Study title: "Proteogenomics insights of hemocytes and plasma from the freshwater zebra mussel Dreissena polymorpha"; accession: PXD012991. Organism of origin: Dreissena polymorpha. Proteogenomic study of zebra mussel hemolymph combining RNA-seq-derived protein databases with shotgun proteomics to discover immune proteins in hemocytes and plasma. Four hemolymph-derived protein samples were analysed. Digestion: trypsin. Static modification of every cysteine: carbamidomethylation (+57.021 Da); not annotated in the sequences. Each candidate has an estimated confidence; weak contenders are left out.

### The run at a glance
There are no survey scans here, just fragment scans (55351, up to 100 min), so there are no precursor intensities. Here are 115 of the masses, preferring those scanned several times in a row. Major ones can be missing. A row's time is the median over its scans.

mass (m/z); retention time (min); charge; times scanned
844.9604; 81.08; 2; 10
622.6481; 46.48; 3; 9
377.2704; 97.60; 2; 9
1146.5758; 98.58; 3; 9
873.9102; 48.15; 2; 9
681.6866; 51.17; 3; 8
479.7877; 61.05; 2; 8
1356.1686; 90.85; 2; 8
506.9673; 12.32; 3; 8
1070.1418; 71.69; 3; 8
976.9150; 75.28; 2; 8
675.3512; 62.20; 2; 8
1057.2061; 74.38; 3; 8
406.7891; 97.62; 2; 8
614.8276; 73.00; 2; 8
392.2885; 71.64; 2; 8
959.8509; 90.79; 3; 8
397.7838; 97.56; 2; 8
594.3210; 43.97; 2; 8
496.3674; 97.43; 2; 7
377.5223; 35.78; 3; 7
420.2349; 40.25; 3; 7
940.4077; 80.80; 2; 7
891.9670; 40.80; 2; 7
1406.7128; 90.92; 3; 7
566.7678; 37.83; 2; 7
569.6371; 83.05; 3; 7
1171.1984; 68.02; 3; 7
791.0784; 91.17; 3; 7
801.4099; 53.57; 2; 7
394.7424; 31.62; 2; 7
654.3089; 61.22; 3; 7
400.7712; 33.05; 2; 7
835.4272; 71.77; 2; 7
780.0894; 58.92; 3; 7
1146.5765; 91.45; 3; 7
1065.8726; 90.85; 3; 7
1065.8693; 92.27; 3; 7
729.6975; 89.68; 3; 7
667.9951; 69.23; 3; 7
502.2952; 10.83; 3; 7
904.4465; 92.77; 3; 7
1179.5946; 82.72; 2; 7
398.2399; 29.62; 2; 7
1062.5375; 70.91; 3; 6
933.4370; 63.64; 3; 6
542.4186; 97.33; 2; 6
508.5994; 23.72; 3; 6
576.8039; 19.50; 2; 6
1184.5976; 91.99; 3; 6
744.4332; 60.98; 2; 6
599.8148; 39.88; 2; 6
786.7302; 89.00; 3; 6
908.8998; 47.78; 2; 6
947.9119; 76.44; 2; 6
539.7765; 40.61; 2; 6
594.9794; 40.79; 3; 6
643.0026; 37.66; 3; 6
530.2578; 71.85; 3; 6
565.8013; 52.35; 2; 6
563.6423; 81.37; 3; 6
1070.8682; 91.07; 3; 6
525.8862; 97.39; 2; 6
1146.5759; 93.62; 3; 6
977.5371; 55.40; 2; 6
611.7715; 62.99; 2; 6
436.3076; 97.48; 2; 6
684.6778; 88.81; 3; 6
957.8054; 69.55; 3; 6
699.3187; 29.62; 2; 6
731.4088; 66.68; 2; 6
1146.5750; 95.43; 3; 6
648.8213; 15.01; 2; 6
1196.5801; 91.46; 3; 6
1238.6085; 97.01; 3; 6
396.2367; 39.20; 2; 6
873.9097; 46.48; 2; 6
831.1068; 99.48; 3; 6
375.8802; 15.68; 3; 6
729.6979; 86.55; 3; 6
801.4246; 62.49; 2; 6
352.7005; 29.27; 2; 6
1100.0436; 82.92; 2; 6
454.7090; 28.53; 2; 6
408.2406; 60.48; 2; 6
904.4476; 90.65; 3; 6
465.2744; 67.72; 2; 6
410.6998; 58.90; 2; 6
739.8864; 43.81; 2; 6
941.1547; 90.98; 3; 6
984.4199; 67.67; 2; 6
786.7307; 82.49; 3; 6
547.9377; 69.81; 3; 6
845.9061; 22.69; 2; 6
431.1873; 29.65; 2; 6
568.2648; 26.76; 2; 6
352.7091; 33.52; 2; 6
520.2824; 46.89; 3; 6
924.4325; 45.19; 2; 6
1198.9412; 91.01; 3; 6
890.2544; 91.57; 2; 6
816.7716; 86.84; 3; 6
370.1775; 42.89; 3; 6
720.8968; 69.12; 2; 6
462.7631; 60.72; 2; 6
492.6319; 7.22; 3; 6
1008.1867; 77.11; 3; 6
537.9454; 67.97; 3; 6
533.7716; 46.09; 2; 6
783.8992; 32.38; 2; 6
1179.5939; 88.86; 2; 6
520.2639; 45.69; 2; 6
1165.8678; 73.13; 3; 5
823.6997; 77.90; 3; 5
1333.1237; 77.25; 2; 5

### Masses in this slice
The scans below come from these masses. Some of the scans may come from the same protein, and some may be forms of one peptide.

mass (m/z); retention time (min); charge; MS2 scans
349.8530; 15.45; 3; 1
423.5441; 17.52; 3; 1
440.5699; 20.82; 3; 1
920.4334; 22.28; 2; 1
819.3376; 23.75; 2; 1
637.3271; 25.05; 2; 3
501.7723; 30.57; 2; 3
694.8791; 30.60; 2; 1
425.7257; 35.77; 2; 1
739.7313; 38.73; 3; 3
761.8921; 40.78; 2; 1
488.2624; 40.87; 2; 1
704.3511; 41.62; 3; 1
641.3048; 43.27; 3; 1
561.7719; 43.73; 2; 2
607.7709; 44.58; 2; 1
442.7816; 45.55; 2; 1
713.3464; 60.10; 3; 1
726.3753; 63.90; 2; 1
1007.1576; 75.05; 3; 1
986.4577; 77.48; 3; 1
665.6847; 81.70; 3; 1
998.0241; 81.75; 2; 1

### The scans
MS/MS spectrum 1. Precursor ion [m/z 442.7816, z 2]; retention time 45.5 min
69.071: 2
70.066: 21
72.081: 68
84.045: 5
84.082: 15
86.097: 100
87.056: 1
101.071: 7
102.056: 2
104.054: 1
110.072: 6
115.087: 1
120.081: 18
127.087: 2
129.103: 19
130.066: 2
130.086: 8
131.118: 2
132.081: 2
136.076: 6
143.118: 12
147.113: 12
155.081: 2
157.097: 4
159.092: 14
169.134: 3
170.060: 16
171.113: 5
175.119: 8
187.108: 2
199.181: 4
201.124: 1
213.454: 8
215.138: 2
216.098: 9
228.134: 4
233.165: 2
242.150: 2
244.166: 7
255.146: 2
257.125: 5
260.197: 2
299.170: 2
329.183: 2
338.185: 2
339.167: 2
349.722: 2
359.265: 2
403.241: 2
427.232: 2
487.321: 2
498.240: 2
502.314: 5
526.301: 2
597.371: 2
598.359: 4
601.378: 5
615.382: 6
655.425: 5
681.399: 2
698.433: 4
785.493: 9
Possible identities:
  VGIQQVLK (confident, 99%)
Fragment ions:
| m/z | ion |
|---|---|
| 147.11 | y1 |
| 260.20 | y2 |
| 359.27 | y3 |
| 487.32 | y4 |
| 244.17 | y4 2+ |
| 615.38 | y5 |
| 785.49 | y7 |
| 157.10 | b2 |
| 526.30 | b5 |
| 130.09 | y1-NH3 |
| 598.36 | y5-NH3 |
| 129.10 | a2 |
| 143.12 | internal GI-CO |
| 171.11 | internal GI |
| 228.13 | internal QV |
| 242.15 | internal IQ |
| 257.13 | internal QQ |
| 299.17 | internal GIQ |
| 427.23 | internal GIQQ |
| 72.08 | immonium V |
| 84.05 | immonium Q-NH3 |
| 84.08 | immonium K-NH3 |
| 86.10 | immonium L/I |
| 101.07 | immonium Q |

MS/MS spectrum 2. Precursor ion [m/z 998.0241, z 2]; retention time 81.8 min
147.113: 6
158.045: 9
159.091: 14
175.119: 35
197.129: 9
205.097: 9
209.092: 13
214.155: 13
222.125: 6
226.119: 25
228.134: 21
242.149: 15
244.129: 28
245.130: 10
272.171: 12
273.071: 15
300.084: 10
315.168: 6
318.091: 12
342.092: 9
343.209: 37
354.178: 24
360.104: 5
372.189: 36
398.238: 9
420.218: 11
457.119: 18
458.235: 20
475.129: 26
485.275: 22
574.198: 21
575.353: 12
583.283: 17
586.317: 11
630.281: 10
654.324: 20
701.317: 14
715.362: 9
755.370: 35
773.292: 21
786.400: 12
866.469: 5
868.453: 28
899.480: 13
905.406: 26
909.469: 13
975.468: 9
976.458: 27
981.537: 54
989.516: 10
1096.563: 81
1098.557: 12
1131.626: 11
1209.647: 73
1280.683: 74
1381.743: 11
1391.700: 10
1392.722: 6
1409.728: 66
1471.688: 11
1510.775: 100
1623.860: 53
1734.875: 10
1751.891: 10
Possible identities:
  DKQLTEAIDLLTAYTGSR (confident, 99%)
Fragment ions:
| m/z | ion |
|---|---|
| 175.12 | y1 |
| 420.22 | y4 |
| 583.28 | y5 |
| 654.32 | y6 |
| 755.37 | y7 |
| 868.45 | y8 |
| 981.54 | y9 |
| 1096.56 | y10 |
| 1209.65 | y11 |
| 1280.68 | y12 |
| 1409.73 | y13 |
| 1510.78 | y14 |
| 1623.86 | y15 |
| 244.13 | b2 |
| 372.19 | b3 |
| 485.28 | b4 |
| 586.32 | b5 |
| 715.36 | b6 |
| 786.40 | b7 |
| 899.48 | b8 |
| 1734.88 | y16-NH3 |
| 226.12 | b2-H2O |
| 354.18 | b3-H2O |
| 989.52 | prec-NH3 2+ |
| 214.16 | internal QL-CO |
| 242.15 | internal QL |

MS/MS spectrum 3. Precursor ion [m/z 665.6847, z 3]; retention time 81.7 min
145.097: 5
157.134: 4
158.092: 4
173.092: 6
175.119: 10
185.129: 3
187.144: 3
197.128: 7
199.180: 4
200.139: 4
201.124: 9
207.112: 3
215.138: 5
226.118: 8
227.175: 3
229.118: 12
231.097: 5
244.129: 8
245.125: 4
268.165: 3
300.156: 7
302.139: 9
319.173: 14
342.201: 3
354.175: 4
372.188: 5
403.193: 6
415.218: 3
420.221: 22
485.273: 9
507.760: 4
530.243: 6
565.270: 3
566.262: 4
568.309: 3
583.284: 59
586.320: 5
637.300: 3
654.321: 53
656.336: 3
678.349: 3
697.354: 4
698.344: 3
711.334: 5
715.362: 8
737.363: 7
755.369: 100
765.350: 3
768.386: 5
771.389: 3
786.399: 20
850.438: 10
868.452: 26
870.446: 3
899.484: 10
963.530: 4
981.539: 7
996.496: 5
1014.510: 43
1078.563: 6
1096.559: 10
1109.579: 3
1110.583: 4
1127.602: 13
The same neutral mass as scan 2, at another charge and at about the same time. Recurring here: scan 2's y1, y4, y5, y6, y7, y8, y9 and y10.
Possible identities:
  DKQLTEAIDLLTAYTGSR (confident, 99%)
Fragment ions:
| m/z | ion |
|---|---|
| 175.12 | y1 |
| 319.17 | y3 |
| 420.22 | y4 |
| 583.28 | y5 |
| 654.32 | y6 |
| 755.37 | y7 |
| 868.45 | y8 |
| 981.54 | y9 |
| 1096.56 | y10 |
| 244.13 | b2 |
| 372.19 | b3 |
| 485.27 | b4 |
| 586.32 | b5 |
| 715.36 | b6 |
| 786.40 | b7 |
| 899.48 | b8 |
| 1014.51 | b9 |
| 507.76 | b9 2+ |
| 1127.60 | b10 |
| 158.09 | y1-NH3 |
| 245.13 | y2-NH3 |
| 403.19 | y4-NH3 |
| 565.27 | y5-H2O |
| 566.26 | y5-NH3 |
| 637.30 | y6-NH3 |
| 737.36 | y7-H2O |
| 850.44 | y8-H2O |
| 963.53 | y9-H2O |
| 1078.56 | y10-H2O |
| 226.12 | b2-H2O |
| 354.18 | b3-H2O |
| 568.31 | b5-H2O |
| 697.35 | b6-H2O |
| 768.39 | b7-H2O |
| 996.50 | b9-H2O |
| 1109.58 | b10-H2O |
| 145.10 | internal TA-CO |
| 157.13 | internal AI-CO |
| 173.09 | internal TA |
| 185.13 | internal AI |
| 187.14 | internal LT-CO |
| 197.13 | internal LT-H2O |
| 199.18 | internal LL-CO |
| 201.12 | internal ID-CO |
| 215.14 | internal LT |
| 227.18 | internal LL |
| 229.12 | internal ID |
| 231.10 | internal TE |
| 300.16 | internal AID |
| 342.20 | internal IDL |
| 415.22 | internal LTEA |

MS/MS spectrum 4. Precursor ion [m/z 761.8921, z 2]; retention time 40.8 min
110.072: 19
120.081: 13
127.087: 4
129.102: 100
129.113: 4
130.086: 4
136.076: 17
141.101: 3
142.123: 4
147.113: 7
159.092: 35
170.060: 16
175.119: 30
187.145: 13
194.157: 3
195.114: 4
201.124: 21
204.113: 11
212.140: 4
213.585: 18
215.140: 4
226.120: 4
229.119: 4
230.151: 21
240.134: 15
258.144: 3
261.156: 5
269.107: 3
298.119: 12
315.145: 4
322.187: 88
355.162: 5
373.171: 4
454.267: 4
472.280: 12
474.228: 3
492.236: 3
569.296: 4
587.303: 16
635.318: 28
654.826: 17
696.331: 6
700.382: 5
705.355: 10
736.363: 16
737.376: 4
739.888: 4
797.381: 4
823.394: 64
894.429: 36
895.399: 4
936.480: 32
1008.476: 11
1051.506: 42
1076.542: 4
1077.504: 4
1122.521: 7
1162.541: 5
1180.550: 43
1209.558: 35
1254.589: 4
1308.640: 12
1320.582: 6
Possible identities:
  ITKEDISTPTDFR (confident, 99%)
Fragment ions:
| m/z | ion |
|---|---|
| 175.12 | y1 |
| 322.19 | y2 |
| 635.32 | y5 |
| 736.36 | y6 |
| 823.39 | y7 |
| 936.48 | y8 |
| 1051.51 | y9 |
| 1180.55 | y10 |
| 1308.64 | y11 |
| 654.83 | y11 2+ |
| 705.36 | y12 2+ |
| 215.14 | b2 |
| 472.28 | b4 |
| 587.30 | b5 |
| 700.38 | b6 |
| 1162.54 | y10-H2O |
| 454.27 | b4-H2O |
| 569.30 | b5-H2O |
| 187.15 | a2 |
| 201.12 | internal IS |
| 212.14 | internal TK-H2O |
| 229.12 | internal DI |
| 230.15 | internal TK |
| 240.13 | internal KE-H2O |
| 258.14 | internal KE |
| 355.16 | internal KED-H2O |
| 373.17 | internal KED |
| 120.08 | immonium F |
| 129.11 | immonium R |
Probable co-eluting peptide: WQSNNPTGFRTES, 2+, precursor 762.35. Ions: b2 315.15, y6 696.33, y7 797.38, y8 894.43, y9 1008.48, y10 1122.52, y11 1209.56

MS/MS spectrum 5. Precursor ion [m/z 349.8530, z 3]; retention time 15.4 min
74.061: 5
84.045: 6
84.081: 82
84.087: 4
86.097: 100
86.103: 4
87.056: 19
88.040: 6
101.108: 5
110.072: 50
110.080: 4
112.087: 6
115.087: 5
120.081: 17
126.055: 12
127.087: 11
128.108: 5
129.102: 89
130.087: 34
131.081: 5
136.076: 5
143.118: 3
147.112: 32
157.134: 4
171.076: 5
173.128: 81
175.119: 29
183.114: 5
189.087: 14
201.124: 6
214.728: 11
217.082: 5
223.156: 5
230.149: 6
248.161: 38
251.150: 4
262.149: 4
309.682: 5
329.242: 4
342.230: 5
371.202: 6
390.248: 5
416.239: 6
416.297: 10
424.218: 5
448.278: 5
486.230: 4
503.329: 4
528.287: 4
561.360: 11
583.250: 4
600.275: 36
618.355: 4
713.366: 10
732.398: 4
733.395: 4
Possible identities:
  SLNDRVDTK (confident, 99%)
Fragment ions:
| m/z | ion |
|---|---|
| 147.11 | y1 |
| 74.06 | y1 2+ |
| 248.16 | y2 |
| 618.36 | y5 |
| 309.68 | y5 2+ |
| 733.40 | y6 |
| 424.22 | y7 2+ |
| 201.12 | b2 |
| 129.10 | y1-H2O |
| 130.09 | y1-NH3 |
| 230.15 | y2-H2O |
| 183.11 | b2-H2O |
| 173.13 | a2 |
| 371.20 | internal DRV |
| 486.23 | internal DRVD |
| 84.08 | immonium K-NH3 |
| 86.10 | immonium L/I |
| 87.06 | immonium N |
| 88.04 | immonium D |
| 101.11 | immonium K |
| 112.09 | immonium R-NH3 |

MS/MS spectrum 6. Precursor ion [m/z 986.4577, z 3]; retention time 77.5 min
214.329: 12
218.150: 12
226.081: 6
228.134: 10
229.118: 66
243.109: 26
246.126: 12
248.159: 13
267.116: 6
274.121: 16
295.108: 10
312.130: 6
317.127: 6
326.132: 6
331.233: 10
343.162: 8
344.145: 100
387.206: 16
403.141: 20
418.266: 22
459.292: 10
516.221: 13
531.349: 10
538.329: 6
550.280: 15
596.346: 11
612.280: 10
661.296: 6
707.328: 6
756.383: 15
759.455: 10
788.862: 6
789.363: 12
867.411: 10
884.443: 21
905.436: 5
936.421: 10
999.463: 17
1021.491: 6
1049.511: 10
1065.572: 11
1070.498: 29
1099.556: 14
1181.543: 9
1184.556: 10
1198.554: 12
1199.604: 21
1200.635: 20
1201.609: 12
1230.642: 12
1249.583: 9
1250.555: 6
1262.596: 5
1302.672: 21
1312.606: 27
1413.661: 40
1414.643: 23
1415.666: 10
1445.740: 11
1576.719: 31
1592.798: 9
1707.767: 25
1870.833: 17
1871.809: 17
Possible identities:
  DIDINQCLLYMYTNQADQCHQLAK selected as M+2 (possible, 60%)
  DIDIN[+0.9840]QCLLYMYTNQADQCHQLAK selected as M+1 (unlikely, 30%)
  DIDINQ[+0.9840]CLLYMYTNQADQCHQLAK selected as M+1 (unlikely, 5%)
Fragment ions, assuming the first:
| m/z | ion |
|---|---|
| 218.15 | y2 |
| 331.23 | y3 |
| 459.29 | y4 |
| 596.35 | y5 |
| 756.38 | y6 |
| 884.44 | y7 |
| 999.46 | y8 |
| 1070.50 | y9 |
| 1198.55 | y10 |
| 1312.61 | y11 |
| 1413.66 | y12 |
| 707.33 | y12 2+ |
| 1576.72 | y13 |
| 788.86 | y13 2+ |
| 1707.77 | y14 |
| 1870.83 | y15 |
| 229.12 | b2 |
| 344.15 | b3 |
| 867.41 | y7-NH3 |
| 1181.54 | y10-NH3 |
| 326.13 | b3-H2O |
| 228.13 | internal IN |
| 243.11 | internal NQ |
| 246.13 | internal CL-CO |
| 267.12 | internal YM-CO |
| 274.12 | internal CL |
| 295.11 | internal YM |
| 343.16 | internal DIN |
| 387.21 | internal CLL |
| 403.14 | internal NQC |
| 516.22 | internal INQC |
| 789.36 | y13 2+ isotope |

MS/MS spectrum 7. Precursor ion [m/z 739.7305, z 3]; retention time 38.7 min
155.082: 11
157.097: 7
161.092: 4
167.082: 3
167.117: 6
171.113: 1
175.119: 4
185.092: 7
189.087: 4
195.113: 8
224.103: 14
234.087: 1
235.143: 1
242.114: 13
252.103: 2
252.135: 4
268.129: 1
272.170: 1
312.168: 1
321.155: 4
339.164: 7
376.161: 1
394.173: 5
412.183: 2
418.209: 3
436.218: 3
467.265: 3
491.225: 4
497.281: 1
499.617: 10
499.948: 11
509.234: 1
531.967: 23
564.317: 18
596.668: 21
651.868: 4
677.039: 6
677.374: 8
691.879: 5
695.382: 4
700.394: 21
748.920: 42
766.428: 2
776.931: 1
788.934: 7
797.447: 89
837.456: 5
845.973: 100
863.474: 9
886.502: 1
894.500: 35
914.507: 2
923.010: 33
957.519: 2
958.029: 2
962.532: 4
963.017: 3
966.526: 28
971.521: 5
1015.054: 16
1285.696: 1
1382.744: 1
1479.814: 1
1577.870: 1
Possible identities:
  STPSGPPPPPPSRVPAPTPAGPR (confident, 99%)
Fragment ions:
| m/z | ion |
|---|---|
| 175.12 | y1 |
| 272.17 | y2 |
| 497.28 | y5 |
| 695.38 | y7 |
| 766.43 | y8 |
| 863.47 | y9 |
| 651.87 | y13 2+ |
| 700.39 | y14 2+ |
| 748.92 | y15 2+ |
| 797.45 | y16 2+ |
| 845.97 | y17 2+ |
| 894.50 | y18 2+ |
| 923.01 | y19 2+ |
| 966.53 | y20 2+ |
| 1015.05 | y21 2+ |
| 677.04 | y21 3+ |
| 189.09 | b2 |
| 312.17 | y3-NH3 |
| 677.37 | y7-H2O |
| 1285.70 | y13-NH3 |
| 1382.74 | y14-NH3 |
| 691.88 | y14-NH3 2+ |
| 1479.81 | y15-NH3 |
| 788.93 | y16-NH3 2+ |
| 837.46 | y17-NH3 2+ |
| 957.52 | y20-H2O 2+ |
| 268.13 | b3-H2O |
| 412.18 | b5-H2O |
| 509.23 | b6-H2O |
| 161.09 | a2 |
| 155.08 | internal GP |
| 157.10 | internal PS-CO |
| 167.08 | internal PS-H2O |
| 167.12 | internal PP-CO |
| 185.09 | internal PS |
| 195.11 | internal PP |
| 224.10 | internal PSG-H2O |
| 242.11 | internal PSG |
| 252.14 | internal GPP |
| 339.16 | internal PSGP |
| 436.22 | internal PSGPP |
| 958.03 | y20-H2O 2+ isotope |

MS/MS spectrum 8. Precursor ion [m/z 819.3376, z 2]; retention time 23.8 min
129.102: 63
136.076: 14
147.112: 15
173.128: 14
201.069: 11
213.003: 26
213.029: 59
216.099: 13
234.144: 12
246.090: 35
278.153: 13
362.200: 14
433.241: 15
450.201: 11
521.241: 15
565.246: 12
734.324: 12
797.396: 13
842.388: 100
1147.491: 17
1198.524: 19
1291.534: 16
Possible identities:
  MNTGSSSMPSHAGDMK (confident, 99%)
Fragment ions:
| m/z | ion |
|---|---|
| 147.11 | y1 |
| 278.15 | y2 |
| 450.20 | y4 |
| 521.24 | y5 |
| 842.39 | y8 |
| 1147.49 | y11 |
| 1291.53 | y13 |
| 246.09 | b2 |
| 129.10 | y1-H2O |
| 565.25 | y11-H2O 2+ |
| 216.10 | internal NT |

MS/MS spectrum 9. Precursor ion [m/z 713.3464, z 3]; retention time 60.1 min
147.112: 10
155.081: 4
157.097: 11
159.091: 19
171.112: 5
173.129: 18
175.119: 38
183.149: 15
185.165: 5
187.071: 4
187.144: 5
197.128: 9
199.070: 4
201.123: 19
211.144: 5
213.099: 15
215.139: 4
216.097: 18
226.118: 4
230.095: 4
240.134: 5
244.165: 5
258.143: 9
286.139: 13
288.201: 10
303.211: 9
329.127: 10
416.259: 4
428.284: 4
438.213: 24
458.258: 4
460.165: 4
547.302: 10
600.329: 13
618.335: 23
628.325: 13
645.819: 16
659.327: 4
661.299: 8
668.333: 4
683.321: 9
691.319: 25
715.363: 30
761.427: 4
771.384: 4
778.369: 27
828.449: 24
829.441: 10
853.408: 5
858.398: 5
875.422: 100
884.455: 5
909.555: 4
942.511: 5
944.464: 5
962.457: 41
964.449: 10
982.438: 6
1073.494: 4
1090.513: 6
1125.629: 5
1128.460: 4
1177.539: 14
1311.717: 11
Possible identities:
  SLKEAADIMSQSPCAMQIR selected as M+2 (confident, 99%)
Fragment ions:
| m/z | ion |
|---|---|
| 175.12 | y1 |
| 288.20 | y2 |
| 416.26 | y3 |
| 547.30 | y4 |
| 618.34 | y5 |
| 778.37 | y6 |
| 875.42 | y7 |
| 438.21 | y7 2+ |
| 962.46 | y8 |
| 1090.51 | y9 |
| 1177.54 | y10 |
| 201.12 | b2 |
| 458.26 | b4 |
| 600.33 | b6 |
| 715.36 | b7 |
| 828.45 | b8 |
| 858.40 | y7-NH3 |
| 1073.49 | y9-NH3 |
| 173.13 | a2 |
| 187.07 | internal AD |
| 216.10 | internal SQ |
| 240.13 | internal KE-H2O |
| 258.14 | internal KE |
| 329.13 | internal PCA |
| 460.17 | internal PCAM |

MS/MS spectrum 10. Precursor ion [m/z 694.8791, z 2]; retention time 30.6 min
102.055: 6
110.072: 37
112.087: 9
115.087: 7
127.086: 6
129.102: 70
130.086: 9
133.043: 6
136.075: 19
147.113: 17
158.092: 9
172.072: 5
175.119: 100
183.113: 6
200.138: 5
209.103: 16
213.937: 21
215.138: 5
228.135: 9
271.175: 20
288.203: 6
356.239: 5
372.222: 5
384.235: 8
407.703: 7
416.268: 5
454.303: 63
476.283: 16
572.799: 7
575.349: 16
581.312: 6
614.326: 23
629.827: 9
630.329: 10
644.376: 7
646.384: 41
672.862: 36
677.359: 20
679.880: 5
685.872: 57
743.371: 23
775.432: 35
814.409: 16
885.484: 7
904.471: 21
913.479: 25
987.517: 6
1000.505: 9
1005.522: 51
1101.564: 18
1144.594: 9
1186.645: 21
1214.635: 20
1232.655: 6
Possible identities:
  LNRTEEAVSTLR (confident, 99%)
Fragment ions:
| m/z | ion |
|---|---|
| 175.12 | y1 |
| 288.20 | y2 |
| 476.28 | y4 |
| 575.35 | y5 |
| 646.38 | y6 |
| 775.43 | y7 |
| 904.47 | y8 |
| 1005.52 | y9 |
| 581.31 | y10 2+ |
| 228.14 | b2 |
| 384.24 | b3 |
| 614.33 | b5 |
| 743.37 | b6 |
| 814.41 | b7 |
| 407.70 | b7 2+ |
| 913.48 | b8 |
| 1000.51 | b9 |
| 1101.56 | b10 |
| 1214.64 | b11 |
| 158.09 | y1-NH3 |
| 271.18 | y2-NH3 |
| 372.22 | y3-NH3 |
| 987.52 | y9-H2O |
| 1144.59 | y10-NH3 |
| 572.80 | y10-NH3 2+ |
| 629.83 | y11-NH3 2+ |
| 200.14 | a2 |
| 356.24 | a3 |
| 885.48 | a8 |
| 1186.65 | a11 |
| 685.87 | prec-H2O 2+ |
| 215.14 | internal TL |
| 102.06 | immonium E |
| 112.09 | immonium R-NH3 |
| 630.33 | y11-NH3 2+ isotope |

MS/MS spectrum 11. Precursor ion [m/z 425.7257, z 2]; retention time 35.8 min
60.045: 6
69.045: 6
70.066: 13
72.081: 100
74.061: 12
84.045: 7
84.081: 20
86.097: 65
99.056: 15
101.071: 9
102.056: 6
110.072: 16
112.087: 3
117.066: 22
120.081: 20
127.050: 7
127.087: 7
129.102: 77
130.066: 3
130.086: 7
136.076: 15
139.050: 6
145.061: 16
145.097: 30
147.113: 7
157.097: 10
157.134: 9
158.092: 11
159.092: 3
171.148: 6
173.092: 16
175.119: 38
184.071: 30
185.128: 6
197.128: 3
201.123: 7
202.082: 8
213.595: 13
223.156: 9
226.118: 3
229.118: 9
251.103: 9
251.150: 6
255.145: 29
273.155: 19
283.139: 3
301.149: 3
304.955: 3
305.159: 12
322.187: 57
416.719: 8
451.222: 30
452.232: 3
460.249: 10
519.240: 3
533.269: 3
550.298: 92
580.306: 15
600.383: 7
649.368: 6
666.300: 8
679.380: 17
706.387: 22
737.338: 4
Possible identities:
  GSGVVEFR (confident, 99%)
Fragment ions:
| m/z | ion |
|---|---|
| 175.12 | y1 |
| 322.19 | y2 |
| 550.30 | y4 |
| 649.37 | y5 |
| 706.39 | y6 |
| 145.06 | b2 |
| 202.08 | b3 |
| 301.15 | b4 |
| 158.09 | y1-NH3 |
| 305.16 | y2-NH3 |
| 533.27 | y4-NH3 |
| 127.05 | b2-H2O |
| 184.07 | b3-H2O |
| 283.14 | b4-H2O |
| 117.07 | a2 |
| 273.16 | a4 |
| 416.72 | prec-H2O 2+ |
| 129.10 | internal GV-CO |
| 157.10 | internal GV |
| 201.12 | internal VE-CO |
| 229.12 | internal VE |
| 60.05 | immonium S |
| 72.08 | immonium V |
| 84.05 | immonium E-H2O |
| 102.06 | immonium E |
| 112.09 | immonium R-NH3 |
| 120.08 | immonium F |

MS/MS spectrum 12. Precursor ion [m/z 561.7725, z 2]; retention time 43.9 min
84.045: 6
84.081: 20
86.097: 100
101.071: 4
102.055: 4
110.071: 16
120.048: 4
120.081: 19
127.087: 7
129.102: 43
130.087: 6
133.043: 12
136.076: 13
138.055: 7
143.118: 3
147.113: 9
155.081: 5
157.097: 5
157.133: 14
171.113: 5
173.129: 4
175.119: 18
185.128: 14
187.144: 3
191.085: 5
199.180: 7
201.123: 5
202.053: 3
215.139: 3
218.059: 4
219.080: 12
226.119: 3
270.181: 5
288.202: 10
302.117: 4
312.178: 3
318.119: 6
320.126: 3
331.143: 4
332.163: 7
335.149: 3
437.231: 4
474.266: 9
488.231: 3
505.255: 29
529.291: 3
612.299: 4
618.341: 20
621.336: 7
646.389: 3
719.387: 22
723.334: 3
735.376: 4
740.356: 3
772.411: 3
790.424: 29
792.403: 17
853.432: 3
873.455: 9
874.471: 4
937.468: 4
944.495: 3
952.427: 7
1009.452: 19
Possible identities:
  IGCGNFGEIR (confident, 99%)
Fragment ions:
| m/z | ion |
|---|---|
| 175.12 | y1 |
| 288.20 | y2 |
| 474.27 | y4 |
| 621.34 | y5 |
| 735.38 | y6 |
| 792.40 | y7 |
| 952.43 | y8 |
| 1009.45 | y9 |
| 171.11 | b2 |
| 331.14 | b3 |
| 143.12 | a2 |
| 84.05 | immonium E-H2O |
| 86.10 | immonium L/I |
| 102.06 | immonium E |
| 120.08 | immonium F |
| 133.04 | immonium C(cam) |

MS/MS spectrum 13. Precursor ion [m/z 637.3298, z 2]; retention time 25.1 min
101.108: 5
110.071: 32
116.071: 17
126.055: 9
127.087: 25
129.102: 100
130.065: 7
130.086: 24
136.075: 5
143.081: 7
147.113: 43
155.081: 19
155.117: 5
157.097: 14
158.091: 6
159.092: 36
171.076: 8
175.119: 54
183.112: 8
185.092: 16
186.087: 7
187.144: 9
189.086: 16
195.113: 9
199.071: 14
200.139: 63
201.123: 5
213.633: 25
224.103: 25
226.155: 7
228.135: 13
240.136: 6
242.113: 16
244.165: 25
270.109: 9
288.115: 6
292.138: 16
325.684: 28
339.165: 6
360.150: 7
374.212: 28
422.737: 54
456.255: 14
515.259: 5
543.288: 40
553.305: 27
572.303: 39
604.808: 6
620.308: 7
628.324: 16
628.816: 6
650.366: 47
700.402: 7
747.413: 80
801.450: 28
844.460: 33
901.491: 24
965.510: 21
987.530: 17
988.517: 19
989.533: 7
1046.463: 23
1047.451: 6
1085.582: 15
Relative to scan 7, the neutral mass is about 943.52 Da lighter. Shared peaks include scan 7's b2 and y1. Moved by the same mass, divided by the ion's charge: that scan's y16 2+ to 325.68 (y6 2+ here), y17 2+ to 374.21 (y7 2+ here), y18 2+ to 422.74 (y8 2+ here), y21 2+ to 543.29 (y11 2+ here).
Possible identities:
  STPSGPPPPPPSR (confident, 99%)
Fragment ions:
| m/z | ion |
|---|---|
| 175.12 | y1 |
| 456.26 | y4 |
| 553.31 | y5 |
| 650.37 | y6 |
| 325.68 | y6 2+ |
| 747.41 | y7 |
| 374.21 | y7 2+ |
| 844.46 | y8 |
| 422.74 | y8 2+ |
| 901.49 | y9 |
| 988.52 | y10 |
| 1085.58 | y11 |
| 543.29 | y11 2+ |
| 189.09 | b2 |
| 158.09 | y1-NH3 |
| 171.08 | b2-H2O |
| 628.32 | prec-H2O 2+ |
| 628.82 | prec-NH3 2+ |
| 224.10 | internal PSG-H2O |
| 242.11 | internal PSG |
| 339.17 | internal PSGP |

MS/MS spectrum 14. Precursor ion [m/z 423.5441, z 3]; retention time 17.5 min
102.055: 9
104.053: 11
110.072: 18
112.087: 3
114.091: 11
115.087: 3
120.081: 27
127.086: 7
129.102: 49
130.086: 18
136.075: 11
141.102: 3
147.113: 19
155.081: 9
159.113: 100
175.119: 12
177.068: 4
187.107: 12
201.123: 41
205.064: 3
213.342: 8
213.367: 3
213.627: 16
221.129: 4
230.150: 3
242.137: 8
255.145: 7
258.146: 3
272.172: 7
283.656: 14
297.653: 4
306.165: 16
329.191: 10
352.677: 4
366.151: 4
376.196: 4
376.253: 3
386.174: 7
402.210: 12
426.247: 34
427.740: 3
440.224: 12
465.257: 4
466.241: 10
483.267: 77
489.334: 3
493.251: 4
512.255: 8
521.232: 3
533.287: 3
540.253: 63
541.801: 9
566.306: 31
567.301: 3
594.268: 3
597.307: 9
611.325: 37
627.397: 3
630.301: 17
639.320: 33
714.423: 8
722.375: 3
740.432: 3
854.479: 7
Possible identities:
  GRDGPGVM[+15.9949]GPGPR (confident, 99%)
Fragment ions:
| m/z | ion |
|---|---|
| 175.12 | y1 |
| 272.17 | y2 |
| 329.19 | y3 |
| 426.25 | y4 |
| 213.63 | y4 2+ |
| 483.27 | y5 |
| 242.14 | y5 2+ |
| 630.30 | y6 |
| 386.17 | b4 |
| 540.25 | b6 |
| 639.32 | b7 |
| 255.15 | y2-NH3 |
| 466.24 | y5-NH3 |
| 566.31 | y6-CH4SO |
| 512.26 | a6 |
| 611.33 | a7 |
| 402.21 | prec-CH4SO 3+ |
| 104.05 | immonium M |
| 112.09 | immonium R-NH3 |

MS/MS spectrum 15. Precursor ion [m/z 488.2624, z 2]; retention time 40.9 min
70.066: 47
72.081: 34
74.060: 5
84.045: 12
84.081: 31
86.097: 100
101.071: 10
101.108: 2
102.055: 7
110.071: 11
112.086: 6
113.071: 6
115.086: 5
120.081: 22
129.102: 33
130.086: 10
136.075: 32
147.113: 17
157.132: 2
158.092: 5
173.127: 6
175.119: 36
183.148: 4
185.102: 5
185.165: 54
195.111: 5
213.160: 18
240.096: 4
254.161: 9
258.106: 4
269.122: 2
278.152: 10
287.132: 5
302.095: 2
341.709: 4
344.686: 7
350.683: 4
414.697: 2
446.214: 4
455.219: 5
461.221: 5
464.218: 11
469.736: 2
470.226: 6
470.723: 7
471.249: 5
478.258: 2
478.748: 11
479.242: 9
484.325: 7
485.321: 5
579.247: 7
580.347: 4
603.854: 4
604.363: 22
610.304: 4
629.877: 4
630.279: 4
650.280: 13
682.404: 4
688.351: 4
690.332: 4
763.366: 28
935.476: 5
Possible identities:
  VILADGEMK (confident, 99%)
Fragment ions:
| m/z | ion |
|---|---|
| 147.11 | y1 |
| 278.15 | y2 |
| 464.22 | y4 |
| 579.25 | y5 |
| 650.28 | y6 |
| 763.37 | y7 |
| 213.16 | b2 |
| 129.10 | y1-H2O |
| 130.09 | y1-NH3 |
| 185.17 | a2 |
| 72.08 | immonium V |
| 84.05 | immonium E-H2O |
| 84.08 | immonium K-NH3 |
| 86.10 | immonium L/I |
| 101.11 | immonium K |
| 102.06 | immonium E |

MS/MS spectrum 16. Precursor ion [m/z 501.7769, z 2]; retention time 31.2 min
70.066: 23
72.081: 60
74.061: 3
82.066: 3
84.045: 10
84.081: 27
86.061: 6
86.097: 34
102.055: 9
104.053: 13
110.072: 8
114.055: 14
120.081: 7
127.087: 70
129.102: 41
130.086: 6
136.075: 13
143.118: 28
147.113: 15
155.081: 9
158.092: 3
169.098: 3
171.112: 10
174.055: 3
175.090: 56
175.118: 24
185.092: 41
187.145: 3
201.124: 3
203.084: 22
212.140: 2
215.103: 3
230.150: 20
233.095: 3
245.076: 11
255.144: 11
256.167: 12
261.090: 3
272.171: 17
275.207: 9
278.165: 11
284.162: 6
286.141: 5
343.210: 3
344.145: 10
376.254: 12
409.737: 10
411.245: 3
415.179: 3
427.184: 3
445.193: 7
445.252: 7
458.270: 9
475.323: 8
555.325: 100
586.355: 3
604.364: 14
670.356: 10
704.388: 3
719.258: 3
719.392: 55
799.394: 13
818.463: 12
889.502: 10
Possible identities:
  [+42.0106]-AAVDEVTKK (confident, 99%)
Fragment ions:
| m/z | ion |
|---|---|
| 147.11 | y1 |
| 275.21 | y2 |
| 376.25 | y3 |
| 475.32 | y4 |
| 604.36 | y5 |
| 719.39 | y6 |
| 818.46 | y7 |
| 409.74 | y7 2+ |
| 889.50 | y8 |
| 445.25 | y8 2+ |
| 114.06 | b1 |
| 185.09 | b2 |
| 284.16 | b3 |
| 129.10 | y1-H2O |
| 130.09 | y1-NH3 |
| 586.36 | y5-H2O |
| 86.06 | a1 |
| 256.17 | a3 |
| 286.14 | internal AVD |
| 344.15 | internal VDE |
| 415.18 | internal AVDE |
| 445.19 | internal DEVT |
| 72.08 | immonium V |
| 74.06 | immonium T |
| 84.05 | immonium E-H2O |
| 84.08 | immonium K-NH3 |
| 102.06 | immonium E |

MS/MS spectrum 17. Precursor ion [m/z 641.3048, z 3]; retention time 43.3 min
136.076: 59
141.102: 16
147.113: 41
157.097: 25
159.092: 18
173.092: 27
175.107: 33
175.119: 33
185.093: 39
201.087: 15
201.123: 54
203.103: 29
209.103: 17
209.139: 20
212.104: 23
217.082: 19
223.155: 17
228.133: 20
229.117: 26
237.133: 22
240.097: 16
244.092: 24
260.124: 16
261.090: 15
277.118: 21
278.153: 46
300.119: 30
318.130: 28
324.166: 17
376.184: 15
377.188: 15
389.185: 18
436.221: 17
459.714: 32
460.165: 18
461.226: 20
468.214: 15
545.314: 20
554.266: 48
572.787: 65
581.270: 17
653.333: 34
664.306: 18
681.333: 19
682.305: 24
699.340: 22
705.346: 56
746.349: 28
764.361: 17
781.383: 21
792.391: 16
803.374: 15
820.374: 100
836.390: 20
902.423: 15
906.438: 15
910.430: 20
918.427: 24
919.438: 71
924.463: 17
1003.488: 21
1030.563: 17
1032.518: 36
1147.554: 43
Possible identities:
  HVSHVGWDPNTGLDMQK selected as M+1 (likely, 70%)
Fragment ions:
| m/z | ion |
|---|---|
| 147.11 | y1 |
| 792.39 | y7 |
| 906.44 | y8 |
| 1003.49 | y9 |
| 237.13 | b2 |
| 324.17 | b3 |
| 461.23 | b4 |
| 918.43 | b8 |
| 459.71 | b8 2+ |
| 389.19 | y3-NH3 |
| 209.14 | a2 |
| 159.09 | immonium W |
| 919.44 | b8 isotope |

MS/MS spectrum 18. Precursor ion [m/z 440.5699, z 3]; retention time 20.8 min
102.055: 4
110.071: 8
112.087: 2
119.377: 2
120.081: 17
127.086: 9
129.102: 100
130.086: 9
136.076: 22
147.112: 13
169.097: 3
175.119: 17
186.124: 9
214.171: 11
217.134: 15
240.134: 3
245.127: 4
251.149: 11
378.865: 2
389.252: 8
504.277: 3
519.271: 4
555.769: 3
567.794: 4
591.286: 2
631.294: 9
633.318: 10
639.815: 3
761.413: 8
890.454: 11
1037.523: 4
Possible identities:
  GKPFEKEDITR (confident, 99%)
Fragment ions:
| m/z | ion |
|---|---|
| 175.12 | y1 |
| 389.25 | y3 |
| 504.28 | y4 |
| 633.32 | y5 |
| 761.41 | y6 |
| 890.45 | y7 |
| 1037.52 | y8 |
| 519.27 | y8 2+ |
| 567.79 | y9 2+ |
| 378.87 | y9 3+ |
| 186.12 | b2 |
| 169.10 | b2-NH3 |
| 102.06 | immonium E |
| 112.09 | immonium R-NH3 |
| 120.08 | immonium F |

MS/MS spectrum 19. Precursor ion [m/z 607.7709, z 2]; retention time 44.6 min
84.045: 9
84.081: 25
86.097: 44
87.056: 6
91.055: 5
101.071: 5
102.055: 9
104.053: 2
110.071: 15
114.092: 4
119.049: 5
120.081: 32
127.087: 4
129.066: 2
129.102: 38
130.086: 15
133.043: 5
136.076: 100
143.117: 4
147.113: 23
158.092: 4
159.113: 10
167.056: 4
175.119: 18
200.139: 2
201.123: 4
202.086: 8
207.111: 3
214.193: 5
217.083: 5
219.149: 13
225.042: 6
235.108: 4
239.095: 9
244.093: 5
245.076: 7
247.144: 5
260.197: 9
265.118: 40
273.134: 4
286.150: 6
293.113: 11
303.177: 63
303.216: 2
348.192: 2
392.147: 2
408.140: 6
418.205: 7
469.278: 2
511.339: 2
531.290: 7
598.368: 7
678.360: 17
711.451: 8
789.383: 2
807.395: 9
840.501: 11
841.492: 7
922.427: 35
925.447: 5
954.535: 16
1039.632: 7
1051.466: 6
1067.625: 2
Possible identities:
  YEDEFIDQR (confident, 99%)
Fragment ions:
| m/z | ion |
|---|---|
| 175.12 | y1 |
| 303.18 | y2 |
| 418.21 | y3 |
| 531.29 | y4 |
| 678.36 | y5 |
| 807.40 | y6 |
| 922.43 | y7 |
| 1051.47 | y8 |
| 293.11 | b2 |
| 408.14 | b3 |
| 158.09 | y1-NH3 |
| 286.15 | y2-NH3 |
| 789.38 | y6-H2O |
| 265.12 | a2 |
| 217.08 | internal ED-CO |
| 244.09 | internal DQ |
| 245.08 | internal ED |
| 392.15 | internal DEF |
| 84.05 | immonium E-H2O |
| 86.10 | immonium L/I |
| 101.07 | immonium Q |
| 102.06 | immonium E |
| 120.08 | immonium F |
| 136.08 | immonium Y |
Probable co-eluting peptide: RILQSLENLK, 2+, precursor 607.37. Ions: y1 147.11, y2 260.20, b4 511.34, b5 598.37, b6 711.45, b8 954.54, b9 1067.63

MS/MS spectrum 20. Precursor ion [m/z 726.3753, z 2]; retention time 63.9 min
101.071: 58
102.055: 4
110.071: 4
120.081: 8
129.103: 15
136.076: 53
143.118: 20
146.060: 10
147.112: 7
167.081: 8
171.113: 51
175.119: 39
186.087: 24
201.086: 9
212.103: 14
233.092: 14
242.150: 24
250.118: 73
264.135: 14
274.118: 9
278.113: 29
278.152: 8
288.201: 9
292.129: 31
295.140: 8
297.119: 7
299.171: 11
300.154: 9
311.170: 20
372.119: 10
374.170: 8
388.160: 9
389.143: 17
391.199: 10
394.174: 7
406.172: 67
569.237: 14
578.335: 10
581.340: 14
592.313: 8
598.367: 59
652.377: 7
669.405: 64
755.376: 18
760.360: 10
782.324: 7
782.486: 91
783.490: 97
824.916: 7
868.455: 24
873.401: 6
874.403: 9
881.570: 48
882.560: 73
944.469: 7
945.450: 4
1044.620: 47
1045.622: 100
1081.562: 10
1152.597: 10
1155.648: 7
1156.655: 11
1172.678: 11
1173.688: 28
Possible identities:
  VAEANVLYNTVMK (probable, 85%)
Fragment ions:
| m/z | ion |
|---|---|
| 147.11 | y1 |
| 278.15 | y2 |
| 592.31 | y5 |
| 755.38 | y6 |
| 868.46 | y7 |
| 1081.56 | y9 |
| 1152.60 | y10 |
| 171.11 | b2 |
| 300.15 | b3 |
| 129.10 | y1-H2O |
| 143.12 | a2 |
| 102.06 | immonium E |
| 136.08 | immonium Y |

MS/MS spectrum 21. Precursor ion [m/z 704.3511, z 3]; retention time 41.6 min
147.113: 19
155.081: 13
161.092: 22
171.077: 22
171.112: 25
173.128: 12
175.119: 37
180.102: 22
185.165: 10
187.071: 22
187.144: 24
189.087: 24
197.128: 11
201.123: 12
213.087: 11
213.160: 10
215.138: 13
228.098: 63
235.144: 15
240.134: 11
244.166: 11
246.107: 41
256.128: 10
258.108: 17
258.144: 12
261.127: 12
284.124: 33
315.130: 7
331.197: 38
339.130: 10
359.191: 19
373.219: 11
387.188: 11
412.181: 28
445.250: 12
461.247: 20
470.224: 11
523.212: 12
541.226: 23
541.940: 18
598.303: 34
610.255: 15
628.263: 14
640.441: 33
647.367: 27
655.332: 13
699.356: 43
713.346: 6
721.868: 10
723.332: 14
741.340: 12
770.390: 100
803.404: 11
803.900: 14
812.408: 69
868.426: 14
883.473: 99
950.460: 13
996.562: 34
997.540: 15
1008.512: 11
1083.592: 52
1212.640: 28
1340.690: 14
Possible identities:
  TSGLEPGEQESIIATHNTAR (confident, 99%)
Fragment ions:
| m/z | ion |
|---|---|
| 175.12 | y1 |
| 461.25 | y4 |
| 598.30 | y5 |
| 699.36 | y6 |
| 770.39 | y7 |
| 883.47 | y8 |
| 996.56 | y9 |
| 1083.59 | y10 |
| 1212.64 | y11 |
| 1340.69 | y12 |
| 812.41 | y15 2+ |
| 189.09 | b2 |
| 246.11 | b3 |
| 359.19 | b4 |
| 803.40 | y15-H2O 2+ |
| 803.90 | y15-NH3 2+ |
| 171.08 | b2-H2O |
| 228.10 | b3-H2O |
| 470.22 | b5-H2O |
| 161.09 | a2 |
| 331.20 | a4 |
| 155.08 | internal PG |
| 171.11 | internal GL |
| 173.13 | internal SI-CO |
| 187.07 | internal GE |
| 201.12 | internal SI |
| 240.13 | internal SGL-H2O |
| 258.11 | internal EQ |
| 258.14 | internal SGL |
| 284.12 | internal EPG |
| 315.13 | internal GEQ |
| 387.19 | internal SGLE |
| 412.18 | internal PGEQ |
| 541.23 | internal PGEQE |

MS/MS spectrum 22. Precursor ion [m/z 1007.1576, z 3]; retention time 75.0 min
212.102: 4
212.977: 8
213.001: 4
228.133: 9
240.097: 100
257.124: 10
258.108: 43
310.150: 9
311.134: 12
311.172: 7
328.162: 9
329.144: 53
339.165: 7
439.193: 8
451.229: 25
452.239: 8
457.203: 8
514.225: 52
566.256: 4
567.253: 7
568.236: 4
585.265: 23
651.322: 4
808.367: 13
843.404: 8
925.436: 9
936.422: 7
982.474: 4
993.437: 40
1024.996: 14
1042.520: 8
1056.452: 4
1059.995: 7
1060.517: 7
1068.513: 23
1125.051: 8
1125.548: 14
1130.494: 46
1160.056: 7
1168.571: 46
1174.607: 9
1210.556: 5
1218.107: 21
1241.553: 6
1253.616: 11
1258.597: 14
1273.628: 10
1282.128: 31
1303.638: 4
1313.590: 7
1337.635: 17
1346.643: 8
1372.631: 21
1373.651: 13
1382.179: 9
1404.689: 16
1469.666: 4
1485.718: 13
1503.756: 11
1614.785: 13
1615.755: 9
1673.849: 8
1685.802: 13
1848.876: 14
Possible identities:
  [+42.0106]-SQAQGAVSLSSLYAELNKHGQNQDFER (confident, 99%)
Fragment ions:
| m/z | ion |
|---|---|
| 451.23 | y3 |
| 566.26 | y4 |
| 808.37 | y6 |
| 936.42 | y7 |
| 993.44 | y8 |
| 1130.49 | y9 |
| 1258.60 | y10 |
| 1372.63 | y11 |
| 1485.72 | y12 |
| 1614.79 | y13 |
| 1685.80 | y14 |
| 843.40 | y14 2+ |
| 1848.88 | y15 |
| 1025.00 | y17 2+ |
| 1068.51 | y18 2+ |
| 1125.05 | y19 2+ |
| 1168.57 | y20 2+ |
| 1218.11 | y21 2+ |
| 1253.62 | y22 2+ |
| 1282.13 | y23 2+ |
| 258.11 | b2 |
| 329.14 | b3 |
| 457.20 | b4 |
| 514.23 | b5 |
| 585.27 | b6 |
| 1042.52 | b20 2+ |
| 1241.55 | y10-NH3 |
| 1060.00 | y18-NH3 2+ |
| 1160.06 | y20-NH3 2+ |
| 1273.63 | y23-NH3 2+ |
| 1337.64 | y24-NH3 2+ |
| 240.10 | b2-H2O |
| 311.13 | b3-H2O |
| 439.19 | b4-H2O |
| 567.25 | b6-H2O |
| 568.24 | b6-NH3 |
| 228.13 | internal LN |
| 257.12 | internal AQG |
| 328.16 | internal QAQ |
| 1125.55 | y19 2+ isotope |

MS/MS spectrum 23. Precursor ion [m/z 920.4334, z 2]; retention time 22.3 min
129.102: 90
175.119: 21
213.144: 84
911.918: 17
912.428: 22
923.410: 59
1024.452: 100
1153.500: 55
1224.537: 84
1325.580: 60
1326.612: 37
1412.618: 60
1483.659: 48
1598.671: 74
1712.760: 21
Possible identities:
  KLDASTAETSTTNESER (confident, 99%)
Fragment ions:
| m/z | ion |
|---|---|
| 175.12 | y1 |
| 923.41 | y8 |
| 1024.45 | y9 |
| 1153.50 | y10 |
| 1224.54 | y11 |
| 1325.58 | y12 |
| 1412.62 | y13 |
| 1483.66 | y14 |
| 1598.67 | y15 |
| 911.92 | prec-NH3 2+ |

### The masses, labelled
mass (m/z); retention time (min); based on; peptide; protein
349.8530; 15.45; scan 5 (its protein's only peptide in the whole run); SLNDRVDTK; Uncharacterized protein (A0A9D4FBW9) (rests on one peptide)
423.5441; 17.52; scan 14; GRDGPGVM[+15.9949]GPGPR; RRM domain-containing protein (A0A9D4KC28)
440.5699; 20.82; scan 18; GKPFEKEDITR; Uncharacterized protein (A0A9D4QR66)
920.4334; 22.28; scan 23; KLDASTAETSTTNESER; Uncharacterized protein (A0A9D4QR66)
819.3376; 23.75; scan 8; MNTGSSSMPSHAGDMK; RRM domain-containing protein (A0A9D4KC28)
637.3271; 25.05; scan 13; STPSGPPPPPPSR; Neural Wiskott-Aldrich syndrome protein (A0A9D4S7H5)
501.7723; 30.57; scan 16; [+42.0106]-AAVDEVTKK; Ran-GTPase activating protein 1 C-terminal domain-containing protein (A0A9D4H9Z2)
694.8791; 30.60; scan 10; LNRTEEAVSTLR; Signal recognition particle subunit SRP72 (A0A9D4IUX8)
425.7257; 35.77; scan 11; GSGVVEFR; RRM domain-containing protein (A0A9D4KC28)
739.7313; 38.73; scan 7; STPSGPPPPPPSRVPAPTPAGPR; Neural Wiskott-Aldrich syndrome protein (A0A9D4S7H5)
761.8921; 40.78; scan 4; ITKEDISTPTDFR; Neural Wiskott-Aldrich syndrome protein (A0A9D4S7H5)
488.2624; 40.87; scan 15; VILADGEMK; Band 7 domain-containing protein (A0A9D4IYL5)
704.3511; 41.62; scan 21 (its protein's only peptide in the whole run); TSGLEPGEQESIIATHNTAR; SCP domain-containing protein (A0A9D4RLL2) (rests on one peptide)
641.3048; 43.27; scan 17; HVSHVGWDPNTGLDMQK selected as M+1 (uncertain); Neural Wiskott-Aldrich syndrome protein (A0A9D4S7H5), if the peptide is right
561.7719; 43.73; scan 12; IGCGNFGEIR; non-specific serine/threonine protein kinase (A0A9D4KJD4)
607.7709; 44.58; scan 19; YEDEFIDQR; Sorting nexin (A0A9D4RZ85)
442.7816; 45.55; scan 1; VGIQQVLK; Uncharacterized protein (A0A9D4QR66)
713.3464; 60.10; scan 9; SLKEAADIMSQSPCAMQIR selected as M+2; Band 7 domain-containing protein (A0A9D4IYL5)
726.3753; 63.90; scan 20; VAEANVLYNTVMK; Signal recognition particle subunit SRP72 (A0A9D4IUX8)
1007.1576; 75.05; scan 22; [+42.0106]-SQAQGAVSLSSLYAELNKHGQNQDFER; Signal recognition particle subunit SRP72 (A0A9D4IUX8)
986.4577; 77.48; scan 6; DIDINQCLLYMYTNQADQCHQLAK selected as M+2 (uncertain); Signal recognition particle subunit SRP72 (A0A9D4IUX8)
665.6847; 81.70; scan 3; DKQLTEAIDLLTAYTGSR; Signal recognition particle subunit SRP72 (A0A9D4IUX8)
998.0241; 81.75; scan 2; DKQLTEAIDLLTAYTGSR; Signal recognition particle subunit SRP72 (A0A9D4IUX8)

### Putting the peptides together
- Scans 1, 18 and 23: 3 peptides of Uncharacterized protein (DPMN_113837, A0A9D4QR66). These scans cover residues 84-91, 201-211 and 224-240 of its 1027 residues.
- Scans 2, 3, 6, 10, 20 and 22: 5 peptides of Signal recognition particle subunit SRP72 (DPMN_163156, A0A9D4IUX8). These scans cover residues 2-28, 88-99, 240-252, 303-326 and 349-366 of its 418 residues.
- Scans 4, 7 and 13: 3 peptides of Neural Wiskott-Aldrich syndrome protein (DPMN_016775, A0A9D4S7H5). These scans cover residues 204-216 and 282-304 of its 500 residues. Scan 17 may belong here too.
- Scans 8, 11 and 14: 3 peptides of RRM domain-containing protein (DPMN_109978, A0A9D4KC28). These scans cover residues 18-25, 69-81 and 379-394 of its 476 residues.
- Scans 9 and 15: 2 peptides of Band 7 domain-containing protein (DPMN_145224, A0A9D4IYL5). These scans cover residues 212-220 and 224-242 of its 273 residues.